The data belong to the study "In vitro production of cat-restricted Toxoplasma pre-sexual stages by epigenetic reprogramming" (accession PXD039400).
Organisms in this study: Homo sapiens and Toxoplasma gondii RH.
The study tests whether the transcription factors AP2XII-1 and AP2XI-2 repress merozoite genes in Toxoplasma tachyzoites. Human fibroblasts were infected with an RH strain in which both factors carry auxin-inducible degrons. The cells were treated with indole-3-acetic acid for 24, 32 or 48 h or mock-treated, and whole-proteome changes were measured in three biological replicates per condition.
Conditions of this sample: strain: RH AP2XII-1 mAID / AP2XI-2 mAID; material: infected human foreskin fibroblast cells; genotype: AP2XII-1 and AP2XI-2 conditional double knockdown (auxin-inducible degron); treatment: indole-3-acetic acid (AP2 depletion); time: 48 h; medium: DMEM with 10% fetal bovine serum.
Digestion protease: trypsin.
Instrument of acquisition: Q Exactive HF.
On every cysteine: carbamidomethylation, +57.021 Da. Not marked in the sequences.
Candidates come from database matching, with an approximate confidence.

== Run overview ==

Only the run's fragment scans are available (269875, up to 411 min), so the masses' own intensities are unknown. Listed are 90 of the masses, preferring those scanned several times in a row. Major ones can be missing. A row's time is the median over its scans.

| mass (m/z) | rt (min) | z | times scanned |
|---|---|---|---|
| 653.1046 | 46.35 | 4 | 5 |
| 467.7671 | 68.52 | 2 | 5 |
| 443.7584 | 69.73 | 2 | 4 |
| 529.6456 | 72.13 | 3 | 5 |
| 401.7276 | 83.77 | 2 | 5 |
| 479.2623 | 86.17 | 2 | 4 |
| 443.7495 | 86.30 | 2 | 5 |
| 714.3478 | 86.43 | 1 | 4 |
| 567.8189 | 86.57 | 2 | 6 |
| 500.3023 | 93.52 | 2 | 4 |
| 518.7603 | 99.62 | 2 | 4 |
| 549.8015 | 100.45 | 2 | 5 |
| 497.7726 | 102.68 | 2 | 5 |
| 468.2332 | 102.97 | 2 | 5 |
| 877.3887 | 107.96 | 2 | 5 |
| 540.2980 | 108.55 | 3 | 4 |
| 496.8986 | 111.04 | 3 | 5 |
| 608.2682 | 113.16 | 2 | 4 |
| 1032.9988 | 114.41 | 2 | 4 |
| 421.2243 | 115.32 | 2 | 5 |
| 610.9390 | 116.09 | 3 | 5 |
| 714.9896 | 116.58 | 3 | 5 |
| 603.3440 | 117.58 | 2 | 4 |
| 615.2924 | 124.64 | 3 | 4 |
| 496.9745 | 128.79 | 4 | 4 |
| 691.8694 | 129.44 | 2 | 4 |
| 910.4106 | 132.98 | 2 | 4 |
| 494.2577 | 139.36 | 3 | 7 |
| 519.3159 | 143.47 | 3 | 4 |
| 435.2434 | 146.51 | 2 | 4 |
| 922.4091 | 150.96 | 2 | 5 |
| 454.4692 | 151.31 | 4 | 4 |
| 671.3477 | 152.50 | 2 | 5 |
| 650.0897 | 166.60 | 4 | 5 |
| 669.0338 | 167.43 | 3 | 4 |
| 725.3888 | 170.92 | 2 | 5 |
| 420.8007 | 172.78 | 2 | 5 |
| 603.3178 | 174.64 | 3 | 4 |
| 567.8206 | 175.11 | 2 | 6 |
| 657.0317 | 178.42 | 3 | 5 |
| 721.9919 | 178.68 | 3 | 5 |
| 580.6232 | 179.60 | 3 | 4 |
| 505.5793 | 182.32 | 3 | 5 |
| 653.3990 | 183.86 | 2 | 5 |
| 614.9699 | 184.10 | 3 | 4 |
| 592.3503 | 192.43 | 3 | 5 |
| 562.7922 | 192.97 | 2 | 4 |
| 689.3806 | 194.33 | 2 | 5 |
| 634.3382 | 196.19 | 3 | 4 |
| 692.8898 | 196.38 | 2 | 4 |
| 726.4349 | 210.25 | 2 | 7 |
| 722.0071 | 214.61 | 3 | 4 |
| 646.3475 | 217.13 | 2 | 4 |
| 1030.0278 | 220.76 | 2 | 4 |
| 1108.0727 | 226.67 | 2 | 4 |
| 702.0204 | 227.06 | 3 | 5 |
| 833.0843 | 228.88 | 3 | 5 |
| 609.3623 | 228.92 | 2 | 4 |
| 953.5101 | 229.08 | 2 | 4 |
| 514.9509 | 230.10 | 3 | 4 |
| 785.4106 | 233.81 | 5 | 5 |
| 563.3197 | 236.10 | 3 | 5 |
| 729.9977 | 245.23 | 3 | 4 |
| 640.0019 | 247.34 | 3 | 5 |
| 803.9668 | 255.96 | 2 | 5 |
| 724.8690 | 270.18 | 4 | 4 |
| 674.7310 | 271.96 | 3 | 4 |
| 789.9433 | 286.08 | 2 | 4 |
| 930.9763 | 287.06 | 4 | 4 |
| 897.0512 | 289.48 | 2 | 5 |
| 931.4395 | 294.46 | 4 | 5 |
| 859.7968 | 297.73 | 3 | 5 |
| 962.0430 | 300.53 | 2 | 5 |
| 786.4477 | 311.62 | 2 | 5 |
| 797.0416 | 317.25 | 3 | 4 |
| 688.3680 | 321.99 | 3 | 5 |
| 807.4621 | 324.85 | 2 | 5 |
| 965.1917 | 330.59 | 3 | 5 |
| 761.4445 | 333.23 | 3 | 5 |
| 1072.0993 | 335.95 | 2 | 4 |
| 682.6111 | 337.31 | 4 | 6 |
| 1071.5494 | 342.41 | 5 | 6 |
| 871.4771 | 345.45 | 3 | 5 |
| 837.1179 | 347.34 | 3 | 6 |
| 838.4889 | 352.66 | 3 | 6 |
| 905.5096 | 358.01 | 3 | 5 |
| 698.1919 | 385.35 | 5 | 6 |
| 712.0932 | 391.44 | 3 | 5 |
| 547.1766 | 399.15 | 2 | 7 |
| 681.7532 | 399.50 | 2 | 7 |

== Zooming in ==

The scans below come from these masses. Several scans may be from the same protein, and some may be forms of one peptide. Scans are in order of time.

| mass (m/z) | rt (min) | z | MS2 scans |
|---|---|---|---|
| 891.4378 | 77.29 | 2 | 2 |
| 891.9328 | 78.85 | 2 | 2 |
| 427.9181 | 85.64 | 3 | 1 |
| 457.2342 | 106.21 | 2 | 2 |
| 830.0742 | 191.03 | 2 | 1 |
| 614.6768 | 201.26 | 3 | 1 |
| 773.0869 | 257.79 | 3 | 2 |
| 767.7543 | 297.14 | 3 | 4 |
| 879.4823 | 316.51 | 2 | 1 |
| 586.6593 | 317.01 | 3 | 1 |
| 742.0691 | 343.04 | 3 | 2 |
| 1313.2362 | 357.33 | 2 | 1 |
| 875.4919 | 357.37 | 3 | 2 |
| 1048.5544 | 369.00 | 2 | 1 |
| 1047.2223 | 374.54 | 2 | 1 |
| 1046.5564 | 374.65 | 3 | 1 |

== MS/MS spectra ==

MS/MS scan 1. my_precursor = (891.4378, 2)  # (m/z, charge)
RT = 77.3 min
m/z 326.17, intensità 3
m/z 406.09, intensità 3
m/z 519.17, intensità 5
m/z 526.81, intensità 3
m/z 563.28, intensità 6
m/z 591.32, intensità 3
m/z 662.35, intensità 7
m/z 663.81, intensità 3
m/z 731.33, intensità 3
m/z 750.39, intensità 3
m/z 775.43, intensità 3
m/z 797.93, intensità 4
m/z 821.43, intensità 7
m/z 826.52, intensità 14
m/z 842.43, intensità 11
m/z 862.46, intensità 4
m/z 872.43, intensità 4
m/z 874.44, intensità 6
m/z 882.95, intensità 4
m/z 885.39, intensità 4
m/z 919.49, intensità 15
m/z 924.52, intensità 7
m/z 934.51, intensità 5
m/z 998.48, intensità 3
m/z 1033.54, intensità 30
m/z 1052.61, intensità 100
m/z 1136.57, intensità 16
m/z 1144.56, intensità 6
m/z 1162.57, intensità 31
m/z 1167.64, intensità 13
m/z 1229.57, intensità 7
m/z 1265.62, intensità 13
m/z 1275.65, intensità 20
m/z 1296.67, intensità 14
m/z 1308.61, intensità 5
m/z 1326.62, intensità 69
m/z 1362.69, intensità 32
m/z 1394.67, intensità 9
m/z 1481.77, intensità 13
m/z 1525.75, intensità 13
ID: GAQYSLENGSIVSTAER
Confidence: near certain, 99%
From: Uncharacterized protein (TGRH88_049180, A0A7J6JWC9, Toxoplasma gondii)
Ions assigned:
1362.69,y13+
1162.57,y11+
1033.54,y10+
1275.65,y12+
919.49,y9+
1525.75,y14+
662.35,y6+
563.28,y5+
1144.56,y11-H2O+
862.46,y8+
775.43,y7+

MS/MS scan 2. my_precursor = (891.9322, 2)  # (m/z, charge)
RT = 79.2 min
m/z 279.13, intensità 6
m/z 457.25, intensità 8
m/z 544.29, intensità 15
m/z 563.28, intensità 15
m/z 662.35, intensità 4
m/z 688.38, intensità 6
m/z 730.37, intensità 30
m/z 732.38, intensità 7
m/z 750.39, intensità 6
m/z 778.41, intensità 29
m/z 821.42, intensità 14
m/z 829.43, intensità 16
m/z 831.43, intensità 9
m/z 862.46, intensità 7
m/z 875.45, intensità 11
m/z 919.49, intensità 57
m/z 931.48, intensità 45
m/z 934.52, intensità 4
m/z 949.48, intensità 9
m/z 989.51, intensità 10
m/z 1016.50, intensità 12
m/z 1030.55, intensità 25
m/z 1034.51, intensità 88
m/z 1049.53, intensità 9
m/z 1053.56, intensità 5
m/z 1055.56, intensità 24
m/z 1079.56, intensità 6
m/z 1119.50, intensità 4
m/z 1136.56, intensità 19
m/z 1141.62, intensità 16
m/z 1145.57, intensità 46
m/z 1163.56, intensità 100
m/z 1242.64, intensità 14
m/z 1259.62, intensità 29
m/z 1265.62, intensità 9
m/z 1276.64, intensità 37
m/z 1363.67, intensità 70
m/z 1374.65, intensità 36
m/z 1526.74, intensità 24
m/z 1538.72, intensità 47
Relative to scan 1, this peptide measures about 0.99 Da heavier. Shared peaks include that scan's y5+, y6+, y8+ and y9+. Moved by the same mass: scan 1's y10+ to 1034.51, y11+ to 1163.56, y12+ to 1276.64, y13+ to 1363.67, y14+ to 1526.74.
ID: GAQYSLEN(deam)GSIVSTAER
Confidence: near certain, 99%
From: Uncharacterized protein (TGRH88_049180, A0A7J6JWC9, Toxoplasma gondii)
Ions assigned:
1163.56,y11+
1034.51,y10+
1363.67,y13+
919.49,y9+
1276.64,y12+
1259.62,y12-NH3+
1526.74,y14+
563.28,y5+
1016.50,y10-H2O+
862.46,y8+
662.35,y6+

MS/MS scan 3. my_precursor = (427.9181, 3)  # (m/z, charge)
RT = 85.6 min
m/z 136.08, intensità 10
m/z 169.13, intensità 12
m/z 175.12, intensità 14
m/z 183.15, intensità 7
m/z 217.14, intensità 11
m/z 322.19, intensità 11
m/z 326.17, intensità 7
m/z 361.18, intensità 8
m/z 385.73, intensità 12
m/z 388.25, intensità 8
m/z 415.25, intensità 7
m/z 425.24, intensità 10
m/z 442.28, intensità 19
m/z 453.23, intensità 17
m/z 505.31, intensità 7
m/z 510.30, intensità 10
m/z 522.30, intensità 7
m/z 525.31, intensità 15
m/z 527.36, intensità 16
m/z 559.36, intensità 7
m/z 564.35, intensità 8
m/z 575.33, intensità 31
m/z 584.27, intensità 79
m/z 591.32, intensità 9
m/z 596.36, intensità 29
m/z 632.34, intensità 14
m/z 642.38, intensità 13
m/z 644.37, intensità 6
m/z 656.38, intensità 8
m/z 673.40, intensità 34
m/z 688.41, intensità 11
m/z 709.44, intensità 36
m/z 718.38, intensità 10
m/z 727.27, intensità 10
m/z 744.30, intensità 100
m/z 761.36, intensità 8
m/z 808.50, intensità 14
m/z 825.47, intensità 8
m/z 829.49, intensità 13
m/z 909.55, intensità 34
ID: IMQTVLAHLQK
Confidence: near certain, 99%
From: Uncharacterized protein (TGRH88_049180, A0A7J6JWC9, Toxoplasma gondii)
Ions assigned:
709.44,y6+
909.55,y8+
596.36,y5+
525.31,y4+
808.50,y7+
217.14,a2+
322.19,internal LAH
510.30,y9-H2O++
388.25,y3+

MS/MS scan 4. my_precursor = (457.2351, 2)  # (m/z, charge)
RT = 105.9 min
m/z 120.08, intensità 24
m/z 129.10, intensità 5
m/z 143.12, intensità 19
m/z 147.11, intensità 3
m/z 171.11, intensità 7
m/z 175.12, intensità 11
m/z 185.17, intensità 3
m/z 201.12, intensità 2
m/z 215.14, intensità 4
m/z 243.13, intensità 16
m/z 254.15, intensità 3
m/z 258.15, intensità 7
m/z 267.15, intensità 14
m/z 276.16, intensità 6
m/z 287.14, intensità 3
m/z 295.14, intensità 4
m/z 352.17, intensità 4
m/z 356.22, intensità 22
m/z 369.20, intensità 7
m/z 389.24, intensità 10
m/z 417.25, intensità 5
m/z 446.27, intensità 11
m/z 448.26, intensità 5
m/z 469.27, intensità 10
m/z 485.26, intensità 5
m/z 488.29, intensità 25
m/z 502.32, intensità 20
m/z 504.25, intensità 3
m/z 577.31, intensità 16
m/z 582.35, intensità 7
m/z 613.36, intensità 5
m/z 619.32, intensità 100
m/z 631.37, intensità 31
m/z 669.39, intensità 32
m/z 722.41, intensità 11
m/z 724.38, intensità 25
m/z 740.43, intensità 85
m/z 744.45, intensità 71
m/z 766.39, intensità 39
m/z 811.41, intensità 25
ID: FFMAIER
Confidence: near certain, 99%
From: Uncharacterized protein (TGRH88_049180, A0A7J6JWC9, Toxoplasma gondii)
Ions assigned:
619.32,y5+
766.39,y6+
488.29,y4+
120.08,immonium F
267.15,a2+
175.12,y1+
417.25,y3+
295.14,b2+
287.14,y2-NH3+

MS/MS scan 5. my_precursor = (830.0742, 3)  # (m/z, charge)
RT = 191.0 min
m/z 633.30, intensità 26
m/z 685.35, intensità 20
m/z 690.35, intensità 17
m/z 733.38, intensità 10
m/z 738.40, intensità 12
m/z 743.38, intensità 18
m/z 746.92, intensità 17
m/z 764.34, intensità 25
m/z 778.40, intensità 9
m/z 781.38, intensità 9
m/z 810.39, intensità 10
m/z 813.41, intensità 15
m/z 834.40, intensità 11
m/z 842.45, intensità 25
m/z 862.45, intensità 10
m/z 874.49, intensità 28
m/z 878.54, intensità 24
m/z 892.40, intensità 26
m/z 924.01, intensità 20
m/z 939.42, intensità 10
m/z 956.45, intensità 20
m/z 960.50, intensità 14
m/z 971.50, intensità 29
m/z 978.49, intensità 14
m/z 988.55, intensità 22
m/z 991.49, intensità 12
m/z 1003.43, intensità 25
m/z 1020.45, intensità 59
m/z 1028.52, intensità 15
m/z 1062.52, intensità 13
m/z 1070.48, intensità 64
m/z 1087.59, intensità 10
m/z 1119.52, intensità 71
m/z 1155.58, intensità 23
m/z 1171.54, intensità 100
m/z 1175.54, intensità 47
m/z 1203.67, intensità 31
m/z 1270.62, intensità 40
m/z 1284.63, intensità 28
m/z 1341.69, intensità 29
ID: SRVDVWVEGAGNVVQQMGQDASR
Confidence: very likely, 90%
From: Uncharacterized protein (TGRH88_049180, A0A7J6JWC9, Toxoplasma gondii)
Ions assigned:
1119.52,y10+
1020.45,y9+
1270.62,b12+
971.50,b8+
892.40,y8+
633.30,y6+
1003.43,y9-NH3+
764.34,y7+
842.45,b7+
685.35,b13++
743.38,b6+
1028.52,b9+

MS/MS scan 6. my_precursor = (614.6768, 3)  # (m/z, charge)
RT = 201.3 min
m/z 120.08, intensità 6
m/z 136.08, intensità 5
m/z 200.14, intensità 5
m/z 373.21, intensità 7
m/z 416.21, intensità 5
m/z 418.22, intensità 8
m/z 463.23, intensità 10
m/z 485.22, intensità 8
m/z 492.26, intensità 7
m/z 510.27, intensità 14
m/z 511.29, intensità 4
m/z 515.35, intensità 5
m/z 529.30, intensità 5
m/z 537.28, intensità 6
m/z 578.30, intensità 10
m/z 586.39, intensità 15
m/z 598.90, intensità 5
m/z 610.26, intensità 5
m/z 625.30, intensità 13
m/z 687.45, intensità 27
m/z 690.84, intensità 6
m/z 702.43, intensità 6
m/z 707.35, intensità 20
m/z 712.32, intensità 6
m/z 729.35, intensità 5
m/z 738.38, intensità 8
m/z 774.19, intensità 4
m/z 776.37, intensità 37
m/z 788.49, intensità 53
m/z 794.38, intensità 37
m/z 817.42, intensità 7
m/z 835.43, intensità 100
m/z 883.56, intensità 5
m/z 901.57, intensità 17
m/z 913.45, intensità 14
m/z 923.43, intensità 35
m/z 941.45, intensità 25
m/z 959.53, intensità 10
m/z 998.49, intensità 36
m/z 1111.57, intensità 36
ID: LAHAGQESFLTTAAAIIK
Confidence: very likely, 90%
From: Uncharacterized protein (TGRH88_049180, A0A7J6JWC9, Toxoplasma gondii)
Ions assigned:
788.49,y8+
794.38,b8+
776.37,b8-H2O+
923.43,b9-H2O+
687.45,y7+
941.45,b9+
707.35,b7+
901.57,y9+
586.39,y6+
913.45,a9+
578.30,b6+
690.84,b14-H2O++
120.08,immonium F
883.56,y9-H2O+
515.35,y5+
Probably co-isolated: NLQEMILYPIDHPEK (3+, m/z 613.98): y3+ 373.21, y4+ 510.27, y5+ 625.30, y6+ 738.38, y7+ 835.43, y8+ 998.49, y9+ 1111.57

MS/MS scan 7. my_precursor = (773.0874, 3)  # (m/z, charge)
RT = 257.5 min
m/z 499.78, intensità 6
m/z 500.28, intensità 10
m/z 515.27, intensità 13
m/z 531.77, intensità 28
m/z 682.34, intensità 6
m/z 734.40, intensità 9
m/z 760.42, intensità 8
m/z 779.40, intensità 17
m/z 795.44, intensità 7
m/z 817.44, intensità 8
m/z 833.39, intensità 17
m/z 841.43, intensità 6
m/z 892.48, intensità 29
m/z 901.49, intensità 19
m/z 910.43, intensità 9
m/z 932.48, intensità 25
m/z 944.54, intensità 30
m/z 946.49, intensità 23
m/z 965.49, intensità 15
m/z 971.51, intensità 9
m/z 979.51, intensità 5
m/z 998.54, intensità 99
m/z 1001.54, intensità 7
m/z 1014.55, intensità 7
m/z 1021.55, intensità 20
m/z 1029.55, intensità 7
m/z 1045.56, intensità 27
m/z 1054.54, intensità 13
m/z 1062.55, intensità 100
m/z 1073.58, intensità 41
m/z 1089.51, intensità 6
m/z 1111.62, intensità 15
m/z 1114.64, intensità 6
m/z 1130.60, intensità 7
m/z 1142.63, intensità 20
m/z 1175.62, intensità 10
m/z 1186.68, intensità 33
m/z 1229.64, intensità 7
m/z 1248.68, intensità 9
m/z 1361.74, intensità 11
ID: IPPDVEQILHLPPINM(ox)GVYR
Confidence: very likely, 90%
From: Uncharacterized protein (TGRH88_049180, A0A7J6JWC9, Toxoplasma gondii)
Ions assigned:
1062.55,y9+
998.54,y9-CH4SO+
892.48,b8+
531.77,y9++
1142.63,b10+
901.49,y8-CH4SO+
779.40,b7+
1111.62,y10-CH4SO+
965.49,y8+
682.34,internal PDVEQI
499.78,y9-CH4SO++

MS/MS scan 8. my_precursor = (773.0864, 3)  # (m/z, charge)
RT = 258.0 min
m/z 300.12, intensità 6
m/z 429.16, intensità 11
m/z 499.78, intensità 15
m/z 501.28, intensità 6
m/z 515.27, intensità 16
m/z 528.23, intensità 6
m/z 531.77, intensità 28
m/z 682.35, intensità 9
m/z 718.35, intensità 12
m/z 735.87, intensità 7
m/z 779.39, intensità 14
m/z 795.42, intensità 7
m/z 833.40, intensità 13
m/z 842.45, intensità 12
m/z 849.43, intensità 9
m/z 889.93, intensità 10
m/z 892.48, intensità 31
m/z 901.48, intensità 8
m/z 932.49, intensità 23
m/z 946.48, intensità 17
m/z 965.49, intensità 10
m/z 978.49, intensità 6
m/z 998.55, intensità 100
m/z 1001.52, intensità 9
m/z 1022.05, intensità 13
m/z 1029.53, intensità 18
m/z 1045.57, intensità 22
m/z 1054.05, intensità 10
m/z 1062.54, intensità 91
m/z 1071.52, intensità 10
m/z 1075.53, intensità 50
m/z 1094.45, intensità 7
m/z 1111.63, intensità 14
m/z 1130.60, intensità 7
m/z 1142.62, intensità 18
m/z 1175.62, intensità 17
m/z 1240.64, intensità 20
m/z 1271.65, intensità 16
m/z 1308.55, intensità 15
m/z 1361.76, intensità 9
The same precursor as scan 7. The peaks in common include scan 7's b7+, b8+, b10+, y8+, y9+ and y9++.
ID: IPPDVEQILHLPPINM(ox)GVYR
Confidence: very likely, 90%
From: Uncharacterized protein (TGRH88_049180, A0A7J6JWC9, Toxoplasma gondii)
Ions assigned:
998.55,y9-CH4SO+
1062.54,y9+
892.48,b8+
531.77,y9++
932.49,b17-NH3++
1142.62,b10+
1175.62,y10+
499.78,y9-CH4SO++
1111.63,y10-CH4SO+
779.39,b7+
1022.05,y18-CH4SO++
1054.05,y18++
965.49,y8+
901.48,y8-CH4SO+

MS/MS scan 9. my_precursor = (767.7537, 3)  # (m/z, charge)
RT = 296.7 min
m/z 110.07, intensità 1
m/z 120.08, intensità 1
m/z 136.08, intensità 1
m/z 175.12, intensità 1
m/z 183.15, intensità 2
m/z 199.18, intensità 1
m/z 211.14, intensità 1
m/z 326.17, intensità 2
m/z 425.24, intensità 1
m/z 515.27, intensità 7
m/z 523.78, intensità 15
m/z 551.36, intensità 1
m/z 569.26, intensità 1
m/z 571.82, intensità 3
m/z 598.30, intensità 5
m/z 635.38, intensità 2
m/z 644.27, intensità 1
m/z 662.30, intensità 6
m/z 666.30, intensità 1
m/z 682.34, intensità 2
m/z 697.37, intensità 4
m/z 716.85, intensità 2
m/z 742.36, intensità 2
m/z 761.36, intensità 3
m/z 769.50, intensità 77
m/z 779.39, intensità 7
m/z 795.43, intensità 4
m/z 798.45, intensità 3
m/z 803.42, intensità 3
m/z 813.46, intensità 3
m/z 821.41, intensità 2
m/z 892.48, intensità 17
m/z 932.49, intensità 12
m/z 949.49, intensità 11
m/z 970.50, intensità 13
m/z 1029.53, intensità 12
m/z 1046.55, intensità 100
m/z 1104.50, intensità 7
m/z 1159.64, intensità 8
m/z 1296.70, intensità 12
Relative to scan 8, the neutral mass is about 16.00 Da lighter. Shared peaks include that scan's b7+ and b8+. Shifted by that mass, divided by the ion's charge: scan 8's y8+ to 949.49, y9+ to 1046.55, y9++ to 523.78, y10+ to 1159.64.
ID: IPPDVEQILHLPPINMGVYR
Confidence: very likely, 90%
From: Uncharacterized protein (TGRH88_049180, A0A7J6JWC9, Toxoplasma gondii)
Ions assigned:
1046.55,y9+
892.48,b8+
523.78,y9++
1296.70,y11+
1029.53,y9-NH3+
949.49,y8+
1159.64,y10+
515.27,y9-NH3++
779.39,b7+
571.82,b10++
682.34,internal PDVEQI
183.15,a2+
136.08,immonium Y
211.14,b2+
569.26,internal PDVEQ
110.07,immonium H
175.12,y1+

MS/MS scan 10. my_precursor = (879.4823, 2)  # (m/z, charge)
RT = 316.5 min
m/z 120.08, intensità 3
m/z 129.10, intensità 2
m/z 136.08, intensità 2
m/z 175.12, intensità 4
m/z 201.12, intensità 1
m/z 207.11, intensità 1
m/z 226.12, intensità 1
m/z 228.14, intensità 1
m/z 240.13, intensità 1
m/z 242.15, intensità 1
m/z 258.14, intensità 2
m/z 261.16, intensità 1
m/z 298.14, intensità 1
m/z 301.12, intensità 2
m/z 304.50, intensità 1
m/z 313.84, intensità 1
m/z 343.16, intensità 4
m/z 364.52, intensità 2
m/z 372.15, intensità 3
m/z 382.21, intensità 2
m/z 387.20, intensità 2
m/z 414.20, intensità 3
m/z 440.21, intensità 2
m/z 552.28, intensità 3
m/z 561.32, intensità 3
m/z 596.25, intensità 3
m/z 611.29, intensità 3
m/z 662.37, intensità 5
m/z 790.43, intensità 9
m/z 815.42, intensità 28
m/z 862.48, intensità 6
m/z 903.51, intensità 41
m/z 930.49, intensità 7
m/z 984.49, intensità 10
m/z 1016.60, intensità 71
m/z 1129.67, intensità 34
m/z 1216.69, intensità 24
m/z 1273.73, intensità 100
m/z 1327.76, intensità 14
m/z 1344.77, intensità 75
ID: INDAAGSIILQTMAALR
Confidence: near certain, 99%
From: Uncharacterized protein (TGRH88_049180, A0A7J6JWC9, Toxoplasma gondii)
Ions assigned:
1273.73,y12+
1344.77,y13+
1016.60,y9+
903.51,y8+
1129.67,y10+
1216.69,y11+
1327.76,y13-NH3+
790.43,y7+
662.37,y6+
343.16,b3+
175.12,y1+
611.29,b7-H2O+
561.32,y5+
372.15,internal NDAA
414.20,b4+
301.12,internal NDA
258.14,internal GSI
240.13,internal GSI-H2O
201.12,internal SI
242.15,internal LQ
228.14,b2+

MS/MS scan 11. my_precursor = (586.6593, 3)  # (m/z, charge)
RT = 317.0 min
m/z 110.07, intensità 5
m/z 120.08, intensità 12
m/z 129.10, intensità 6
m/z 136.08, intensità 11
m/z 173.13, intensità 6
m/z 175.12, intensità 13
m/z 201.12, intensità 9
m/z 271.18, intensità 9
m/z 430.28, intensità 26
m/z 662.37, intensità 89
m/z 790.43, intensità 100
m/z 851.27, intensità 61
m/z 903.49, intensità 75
The same neutral mass as scan 10, in a different charge state. Recurring here: scan 10's y1+, y6+, y7+ and y8+.
ID: INDAAGSIILQTMAALR
Confidence: very likely, 90%
From: Uncharacterized protein (TGRH88_049180, A0A7J6JWC9, Toxoplasma gondii)
Ions assigned:
790.43,y7+
662.37,y6+
903.49,y8+
430.28,y4+
175.12,y1+
271.18,y2-NH3+
201.12,internal SI
173.13,internal SI-CO

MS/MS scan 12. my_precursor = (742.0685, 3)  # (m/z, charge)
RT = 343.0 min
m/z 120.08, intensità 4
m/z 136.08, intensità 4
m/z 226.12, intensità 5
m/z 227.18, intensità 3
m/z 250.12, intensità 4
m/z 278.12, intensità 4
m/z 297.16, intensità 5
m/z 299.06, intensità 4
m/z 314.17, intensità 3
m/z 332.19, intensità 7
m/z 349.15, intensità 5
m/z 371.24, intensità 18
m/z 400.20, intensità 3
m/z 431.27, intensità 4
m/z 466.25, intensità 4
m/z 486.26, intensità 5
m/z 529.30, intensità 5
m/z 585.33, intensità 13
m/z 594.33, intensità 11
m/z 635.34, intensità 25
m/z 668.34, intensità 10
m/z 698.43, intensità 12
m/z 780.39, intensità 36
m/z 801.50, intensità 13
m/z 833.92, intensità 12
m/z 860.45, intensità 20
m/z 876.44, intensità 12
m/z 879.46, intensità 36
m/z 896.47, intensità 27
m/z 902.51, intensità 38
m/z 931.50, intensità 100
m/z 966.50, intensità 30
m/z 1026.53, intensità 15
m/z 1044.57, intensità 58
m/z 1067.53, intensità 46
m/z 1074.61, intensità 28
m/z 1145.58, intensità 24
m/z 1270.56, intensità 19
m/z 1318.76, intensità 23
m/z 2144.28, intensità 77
ID: KEYLTPQAILTSVADYVANK
Confidence: near certain, 99%
From: Uncharacterized protein (TGRH88_049180, A0A7J6JWC9, Toxoplasma gondii)
Ions assigned:
931.50,b8+
1044.57,b9+
1067.53,y10+
902.51,y17++
879.46,y8+
780.39,y7+
966.50,y9+
635.34,b5+
860.45,b7+
594.33,y5+
332.19,y3+
297.16,internal PQA
226.12,internal PQ
136.08,immonium Y
466.25,b8++
431.27,y4+
227.18,internal IL

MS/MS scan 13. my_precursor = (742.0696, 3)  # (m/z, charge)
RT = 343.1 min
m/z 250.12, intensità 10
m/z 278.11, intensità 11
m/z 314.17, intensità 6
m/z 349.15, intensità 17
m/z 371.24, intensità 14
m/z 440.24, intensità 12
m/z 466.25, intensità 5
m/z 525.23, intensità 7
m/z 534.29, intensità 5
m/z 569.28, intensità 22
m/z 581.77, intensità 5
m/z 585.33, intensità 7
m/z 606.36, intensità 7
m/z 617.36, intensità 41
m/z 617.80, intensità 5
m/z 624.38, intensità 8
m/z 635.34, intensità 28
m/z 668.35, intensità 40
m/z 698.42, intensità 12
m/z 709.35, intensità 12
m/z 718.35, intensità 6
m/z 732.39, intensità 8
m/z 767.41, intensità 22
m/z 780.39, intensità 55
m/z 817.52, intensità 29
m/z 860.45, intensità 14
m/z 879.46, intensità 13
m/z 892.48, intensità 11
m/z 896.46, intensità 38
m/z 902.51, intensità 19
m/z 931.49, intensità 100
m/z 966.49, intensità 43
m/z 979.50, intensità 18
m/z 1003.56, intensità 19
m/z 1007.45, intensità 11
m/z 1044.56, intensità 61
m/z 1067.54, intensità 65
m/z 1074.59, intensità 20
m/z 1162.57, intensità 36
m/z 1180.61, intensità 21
Same precursor as scan 12 and at about the same time. Shared peaks include scan 12's b8+, b8++, b9+, y7+, y8+, y9+, y10+ and y17++.
ID: KEYLTPQAILTSVADYVANK
Confidence: near certain, 99%
From: Uncharacterized protein (TGRH88_049180, A0A7J6JWC9, Toxoplasma gondii)
Ions assigned:
931.49,b8+
1067.54,y10+
1044.56,b9+
780.39,y7+
966.49,y9+
635.34,b5+
1180.61,y11+
902.51,y17++
860.45,b7+
879.46,y8+
440.24,y8++
709.35,y6+
624.38,internal PQAILT
732.39,b6+
466.25,b8++
534.29,b4+
Probably co-isolated: NYAPDLDEDGAVHLAVGALM(ox)EVVEAGHR (4+, m/z 741.86): b2+ 278.11, b3+ 349.15, y5+ 569.28, y6+ 668.35, y8+ 896.46

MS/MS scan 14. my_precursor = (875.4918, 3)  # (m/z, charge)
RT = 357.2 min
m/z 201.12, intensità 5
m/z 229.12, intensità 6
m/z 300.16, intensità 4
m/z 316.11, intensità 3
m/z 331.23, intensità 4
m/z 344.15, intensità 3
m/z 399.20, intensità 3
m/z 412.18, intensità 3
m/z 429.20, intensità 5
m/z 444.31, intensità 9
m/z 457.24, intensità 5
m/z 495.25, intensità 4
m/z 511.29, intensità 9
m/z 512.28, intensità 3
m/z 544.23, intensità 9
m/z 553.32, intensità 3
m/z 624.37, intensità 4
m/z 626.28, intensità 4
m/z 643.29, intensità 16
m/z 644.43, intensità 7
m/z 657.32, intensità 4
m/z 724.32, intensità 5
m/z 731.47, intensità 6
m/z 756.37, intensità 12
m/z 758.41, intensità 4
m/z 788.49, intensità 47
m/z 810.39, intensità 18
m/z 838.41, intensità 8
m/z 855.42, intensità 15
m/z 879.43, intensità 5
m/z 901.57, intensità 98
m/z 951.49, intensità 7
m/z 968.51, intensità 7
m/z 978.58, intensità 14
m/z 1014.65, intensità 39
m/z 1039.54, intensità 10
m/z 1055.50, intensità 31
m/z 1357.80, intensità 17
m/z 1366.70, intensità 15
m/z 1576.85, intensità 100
ID: DLAEDVLGNQVLTNQIIGSTVLALK
Confidence: near certain, 99%
From: Uncharacterized protein (TGRH88_049180, A0A7J6JWC9, Toxoplasma gondii)
Ions assigned:
901.57,y9+
788.49,y8+
1014.65,y10+
1055.50,b10+
1357.80,y13+
643.29,b6+
756.37,b7+
544.23,b5+
644.43,y6+
731.47,y7+
229.12,b2+
201.12,a2+
429.20,b4+
457.24,internal LTNQ
300.16,b3+
331.23,y3+
399.20,internal GNQV
316.11,internal AED

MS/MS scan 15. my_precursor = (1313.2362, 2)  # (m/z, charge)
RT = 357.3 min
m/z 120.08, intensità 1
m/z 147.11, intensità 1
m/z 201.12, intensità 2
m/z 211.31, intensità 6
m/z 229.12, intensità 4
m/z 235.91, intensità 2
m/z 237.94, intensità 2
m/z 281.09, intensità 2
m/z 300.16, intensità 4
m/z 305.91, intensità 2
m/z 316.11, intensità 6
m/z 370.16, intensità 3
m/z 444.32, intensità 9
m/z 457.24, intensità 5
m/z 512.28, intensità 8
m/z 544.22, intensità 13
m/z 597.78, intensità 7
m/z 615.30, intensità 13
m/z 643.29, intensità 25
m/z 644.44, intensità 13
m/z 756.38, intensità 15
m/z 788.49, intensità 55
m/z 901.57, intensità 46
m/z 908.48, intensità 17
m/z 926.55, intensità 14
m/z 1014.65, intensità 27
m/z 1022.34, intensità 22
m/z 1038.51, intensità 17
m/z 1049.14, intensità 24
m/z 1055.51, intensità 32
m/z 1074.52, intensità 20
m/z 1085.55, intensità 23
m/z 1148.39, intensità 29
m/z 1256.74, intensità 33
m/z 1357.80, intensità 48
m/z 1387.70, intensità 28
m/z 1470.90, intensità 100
ID: DLAEDVLGNQVLTNQIIGSTVLALK selected as M+1
Confidence: near certain, 99%
From: Uncharacterized protein (TGRH88_049180, A0A7J6JWC9, Toxoplasma gondii)
Ions assigned:
1470.90,y14+
788.49,y8+
1357.80,y13+
901.57,y9+
1256.74,y12+
1055.51,b10+
1014.65,y10+
643.29,b6+
756.38,b7+
926.55,y18-NH3++
644.44,y6+
615.30,a6+
544.22,b5+
444.32,y4+
316.11,internal AED
457.24,internal LTNQ
300.16,b3+
229.12,b2+
201.12,a2+
147.11,y1+

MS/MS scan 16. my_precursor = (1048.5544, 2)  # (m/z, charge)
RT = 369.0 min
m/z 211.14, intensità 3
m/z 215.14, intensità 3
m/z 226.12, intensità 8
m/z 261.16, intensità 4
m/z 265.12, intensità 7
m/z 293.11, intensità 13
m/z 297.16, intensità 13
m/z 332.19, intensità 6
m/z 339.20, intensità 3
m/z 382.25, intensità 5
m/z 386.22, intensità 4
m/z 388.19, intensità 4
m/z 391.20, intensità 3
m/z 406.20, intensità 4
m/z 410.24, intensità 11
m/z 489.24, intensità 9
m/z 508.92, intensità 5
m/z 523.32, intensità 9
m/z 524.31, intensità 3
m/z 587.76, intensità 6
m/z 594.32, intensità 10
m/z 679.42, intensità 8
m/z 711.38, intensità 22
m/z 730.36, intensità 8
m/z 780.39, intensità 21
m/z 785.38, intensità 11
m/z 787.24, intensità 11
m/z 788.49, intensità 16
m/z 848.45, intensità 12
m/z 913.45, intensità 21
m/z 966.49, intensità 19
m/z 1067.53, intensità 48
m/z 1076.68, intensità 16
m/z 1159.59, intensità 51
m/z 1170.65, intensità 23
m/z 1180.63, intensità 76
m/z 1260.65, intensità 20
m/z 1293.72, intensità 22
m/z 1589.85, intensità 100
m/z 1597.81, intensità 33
Compared with scan 12, this peptide measures about 128.09 Da lighter. The peaks in common include scan 12's y3+, y5+, y7+, y9+ and y10+.
ID: EYLTPQAILTSVADYVANK
Confidence: near certain, 99%
From: Uncharacterized protein (TGRH88_049180, A0A7J6JWC9, Toxoplasma gondii)
Ions assigned:
1589.85,y15+
1180.63,y11+
1067.53,y10+
1293.72,y12+
780.39,y7+
966.49,y9+
297.16,internal PQA
293.11,b2+
410.24,internal PQAI
785.38,b7-H2O+
594.32,y5+
489.24,b4-H2O+
523.32,internal PQAIL
226.12,internal PQ
265.12,a2+
332.19,y3+
406.20,b3+
261.16,y2+
388.19,b3-H2O+
215.14,internal LT

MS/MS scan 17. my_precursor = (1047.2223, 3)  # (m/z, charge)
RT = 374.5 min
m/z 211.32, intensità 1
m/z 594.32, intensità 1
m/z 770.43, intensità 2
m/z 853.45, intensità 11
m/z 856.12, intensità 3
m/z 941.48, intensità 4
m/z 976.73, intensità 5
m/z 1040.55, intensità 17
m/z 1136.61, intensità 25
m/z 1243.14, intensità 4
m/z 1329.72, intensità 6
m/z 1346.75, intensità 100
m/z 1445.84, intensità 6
ID: IYHINQTAVFAAFSEVPLPSVPLSSFFR selected as M+2
Confidence: very likely, 90%
From: Uncharacterized protein (TGRH88_049180, A0A7J6JWC9, Toxoplasma gondii)
Ions assigned:
1346.75,y12+
1136.61,y10+
1040.55,b9+
853.45,y7+
1445.84,y13+
1329.72,b12+
941.48,b8+
594.32,b10++

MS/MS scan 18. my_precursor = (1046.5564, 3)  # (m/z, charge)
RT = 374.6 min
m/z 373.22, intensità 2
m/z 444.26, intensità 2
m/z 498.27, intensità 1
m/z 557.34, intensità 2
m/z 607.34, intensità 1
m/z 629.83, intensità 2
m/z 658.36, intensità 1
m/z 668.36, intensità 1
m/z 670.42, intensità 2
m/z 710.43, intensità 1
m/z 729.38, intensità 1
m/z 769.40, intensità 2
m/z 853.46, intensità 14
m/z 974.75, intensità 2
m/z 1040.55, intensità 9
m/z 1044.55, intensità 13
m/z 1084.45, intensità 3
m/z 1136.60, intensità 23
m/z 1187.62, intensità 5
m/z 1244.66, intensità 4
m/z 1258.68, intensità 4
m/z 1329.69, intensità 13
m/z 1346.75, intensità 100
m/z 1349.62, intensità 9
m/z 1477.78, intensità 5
ID: IYHINQTAVFAAFSEVPLPSVPLSSFFR
Confidence: very likely, 90%
From: Uncharacterized protein (TGRH88_049180, A0A7J6JWC9, Toxoplasma gondii)
Ions assigned:
1346.75,y12+
1136.60,y10+
853.46,y7+
1329.69,b12+
1040.55,b9+
1187.62,b10+
629.83,b11++
769.40,b6+

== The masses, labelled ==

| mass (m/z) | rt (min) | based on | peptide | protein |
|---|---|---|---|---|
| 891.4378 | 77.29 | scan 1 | GAQYSLENGSIVSTAER | Uncharacterized protein (A0A7J6JWC9) |
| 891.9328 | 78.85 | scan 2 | GAQYSLEN(deam)GSIVSTAER | Uncharacterized protein (A0A7J6JWC9) |
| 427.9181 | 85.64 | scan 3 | IMQTVLAHLQK | Uncharacterized protein (A0A7J6JWC9) |
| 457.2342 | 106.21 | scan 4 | FFMAIER | Uncharacterized protein (A0A7J6JWC9) |
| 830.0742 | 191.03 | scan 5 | SRVDVWVEGAGNVVQQMGQDASR | Uncharacterized protein (A0A7J6JWC9) |
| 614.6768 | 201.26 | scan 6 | LAHAGQESFLTTAAAIIK | Uncharacterized protein (A0A7J6JWC9) |
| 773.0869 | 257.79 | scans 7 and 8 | IPPDVEQILHLPPINM(ox)GVYR | Uncharacterized protein (A0A7J6JWC9) |
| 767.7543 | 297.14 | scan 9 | IPPDVEQILHLPPINMGVYR | Uncharacterized protein (A0A7J6JWC9) |
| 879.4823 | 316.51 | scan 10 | INDAAGSIILQTMAALR | Uncharacterized protein (A0A7J6JWC9) |
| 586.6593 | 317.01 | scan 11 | INDAAGSIILQTMAALR | Uncharacterized protein (A0A7J6JWC9) |
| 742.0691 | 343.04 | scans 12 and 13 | KEYLTPQAILTSVADYVANK | Uncharacterized protein (A0A7J6JWC9) |
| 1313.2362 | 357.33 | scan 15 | DLAEDVLGNQVLTNQIIGSTVLALK selected as M+1 | Uncharacterized protein (A0A7J6JWC9) |
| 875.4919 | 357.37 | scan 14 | DLAEDVLGNQVLTNQIIGSTVLALK | Uncharacterized protein (A0A7J6JWC9) |
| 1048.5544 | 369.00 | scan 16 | EYLTPQAILTSVADYVANK | Uncharacterized protein (A0A7J6JWC9) |
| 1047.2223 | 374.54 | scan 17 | IYHINQTAVFAAFSEVPLPSVPLSSFFR selected as M+2 | Uncharacterized protein (A0A7J6JWC9) |
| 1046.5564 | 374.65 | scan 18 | IYHINQTAVFAAFSEVPLPSVPLSSFFR | Uncharacterized protein (A0A7J6JWC9) |

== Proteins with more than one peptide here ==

- Scans 1, 2, 3, 4, 5, 6, 7, 8, 9, 10, 11, 12, 13, 14, 15, 16, 17 and 18: 11 peptides of Uncharacterized protein (TGRH88_049180, A0A7J6JWC9, Toxoplasma gondii). These scans cover residues 182-198, 311-335, 391-407, 456-496, 603-613, 759-765, 776-823 and 915-934 of its 960 residues.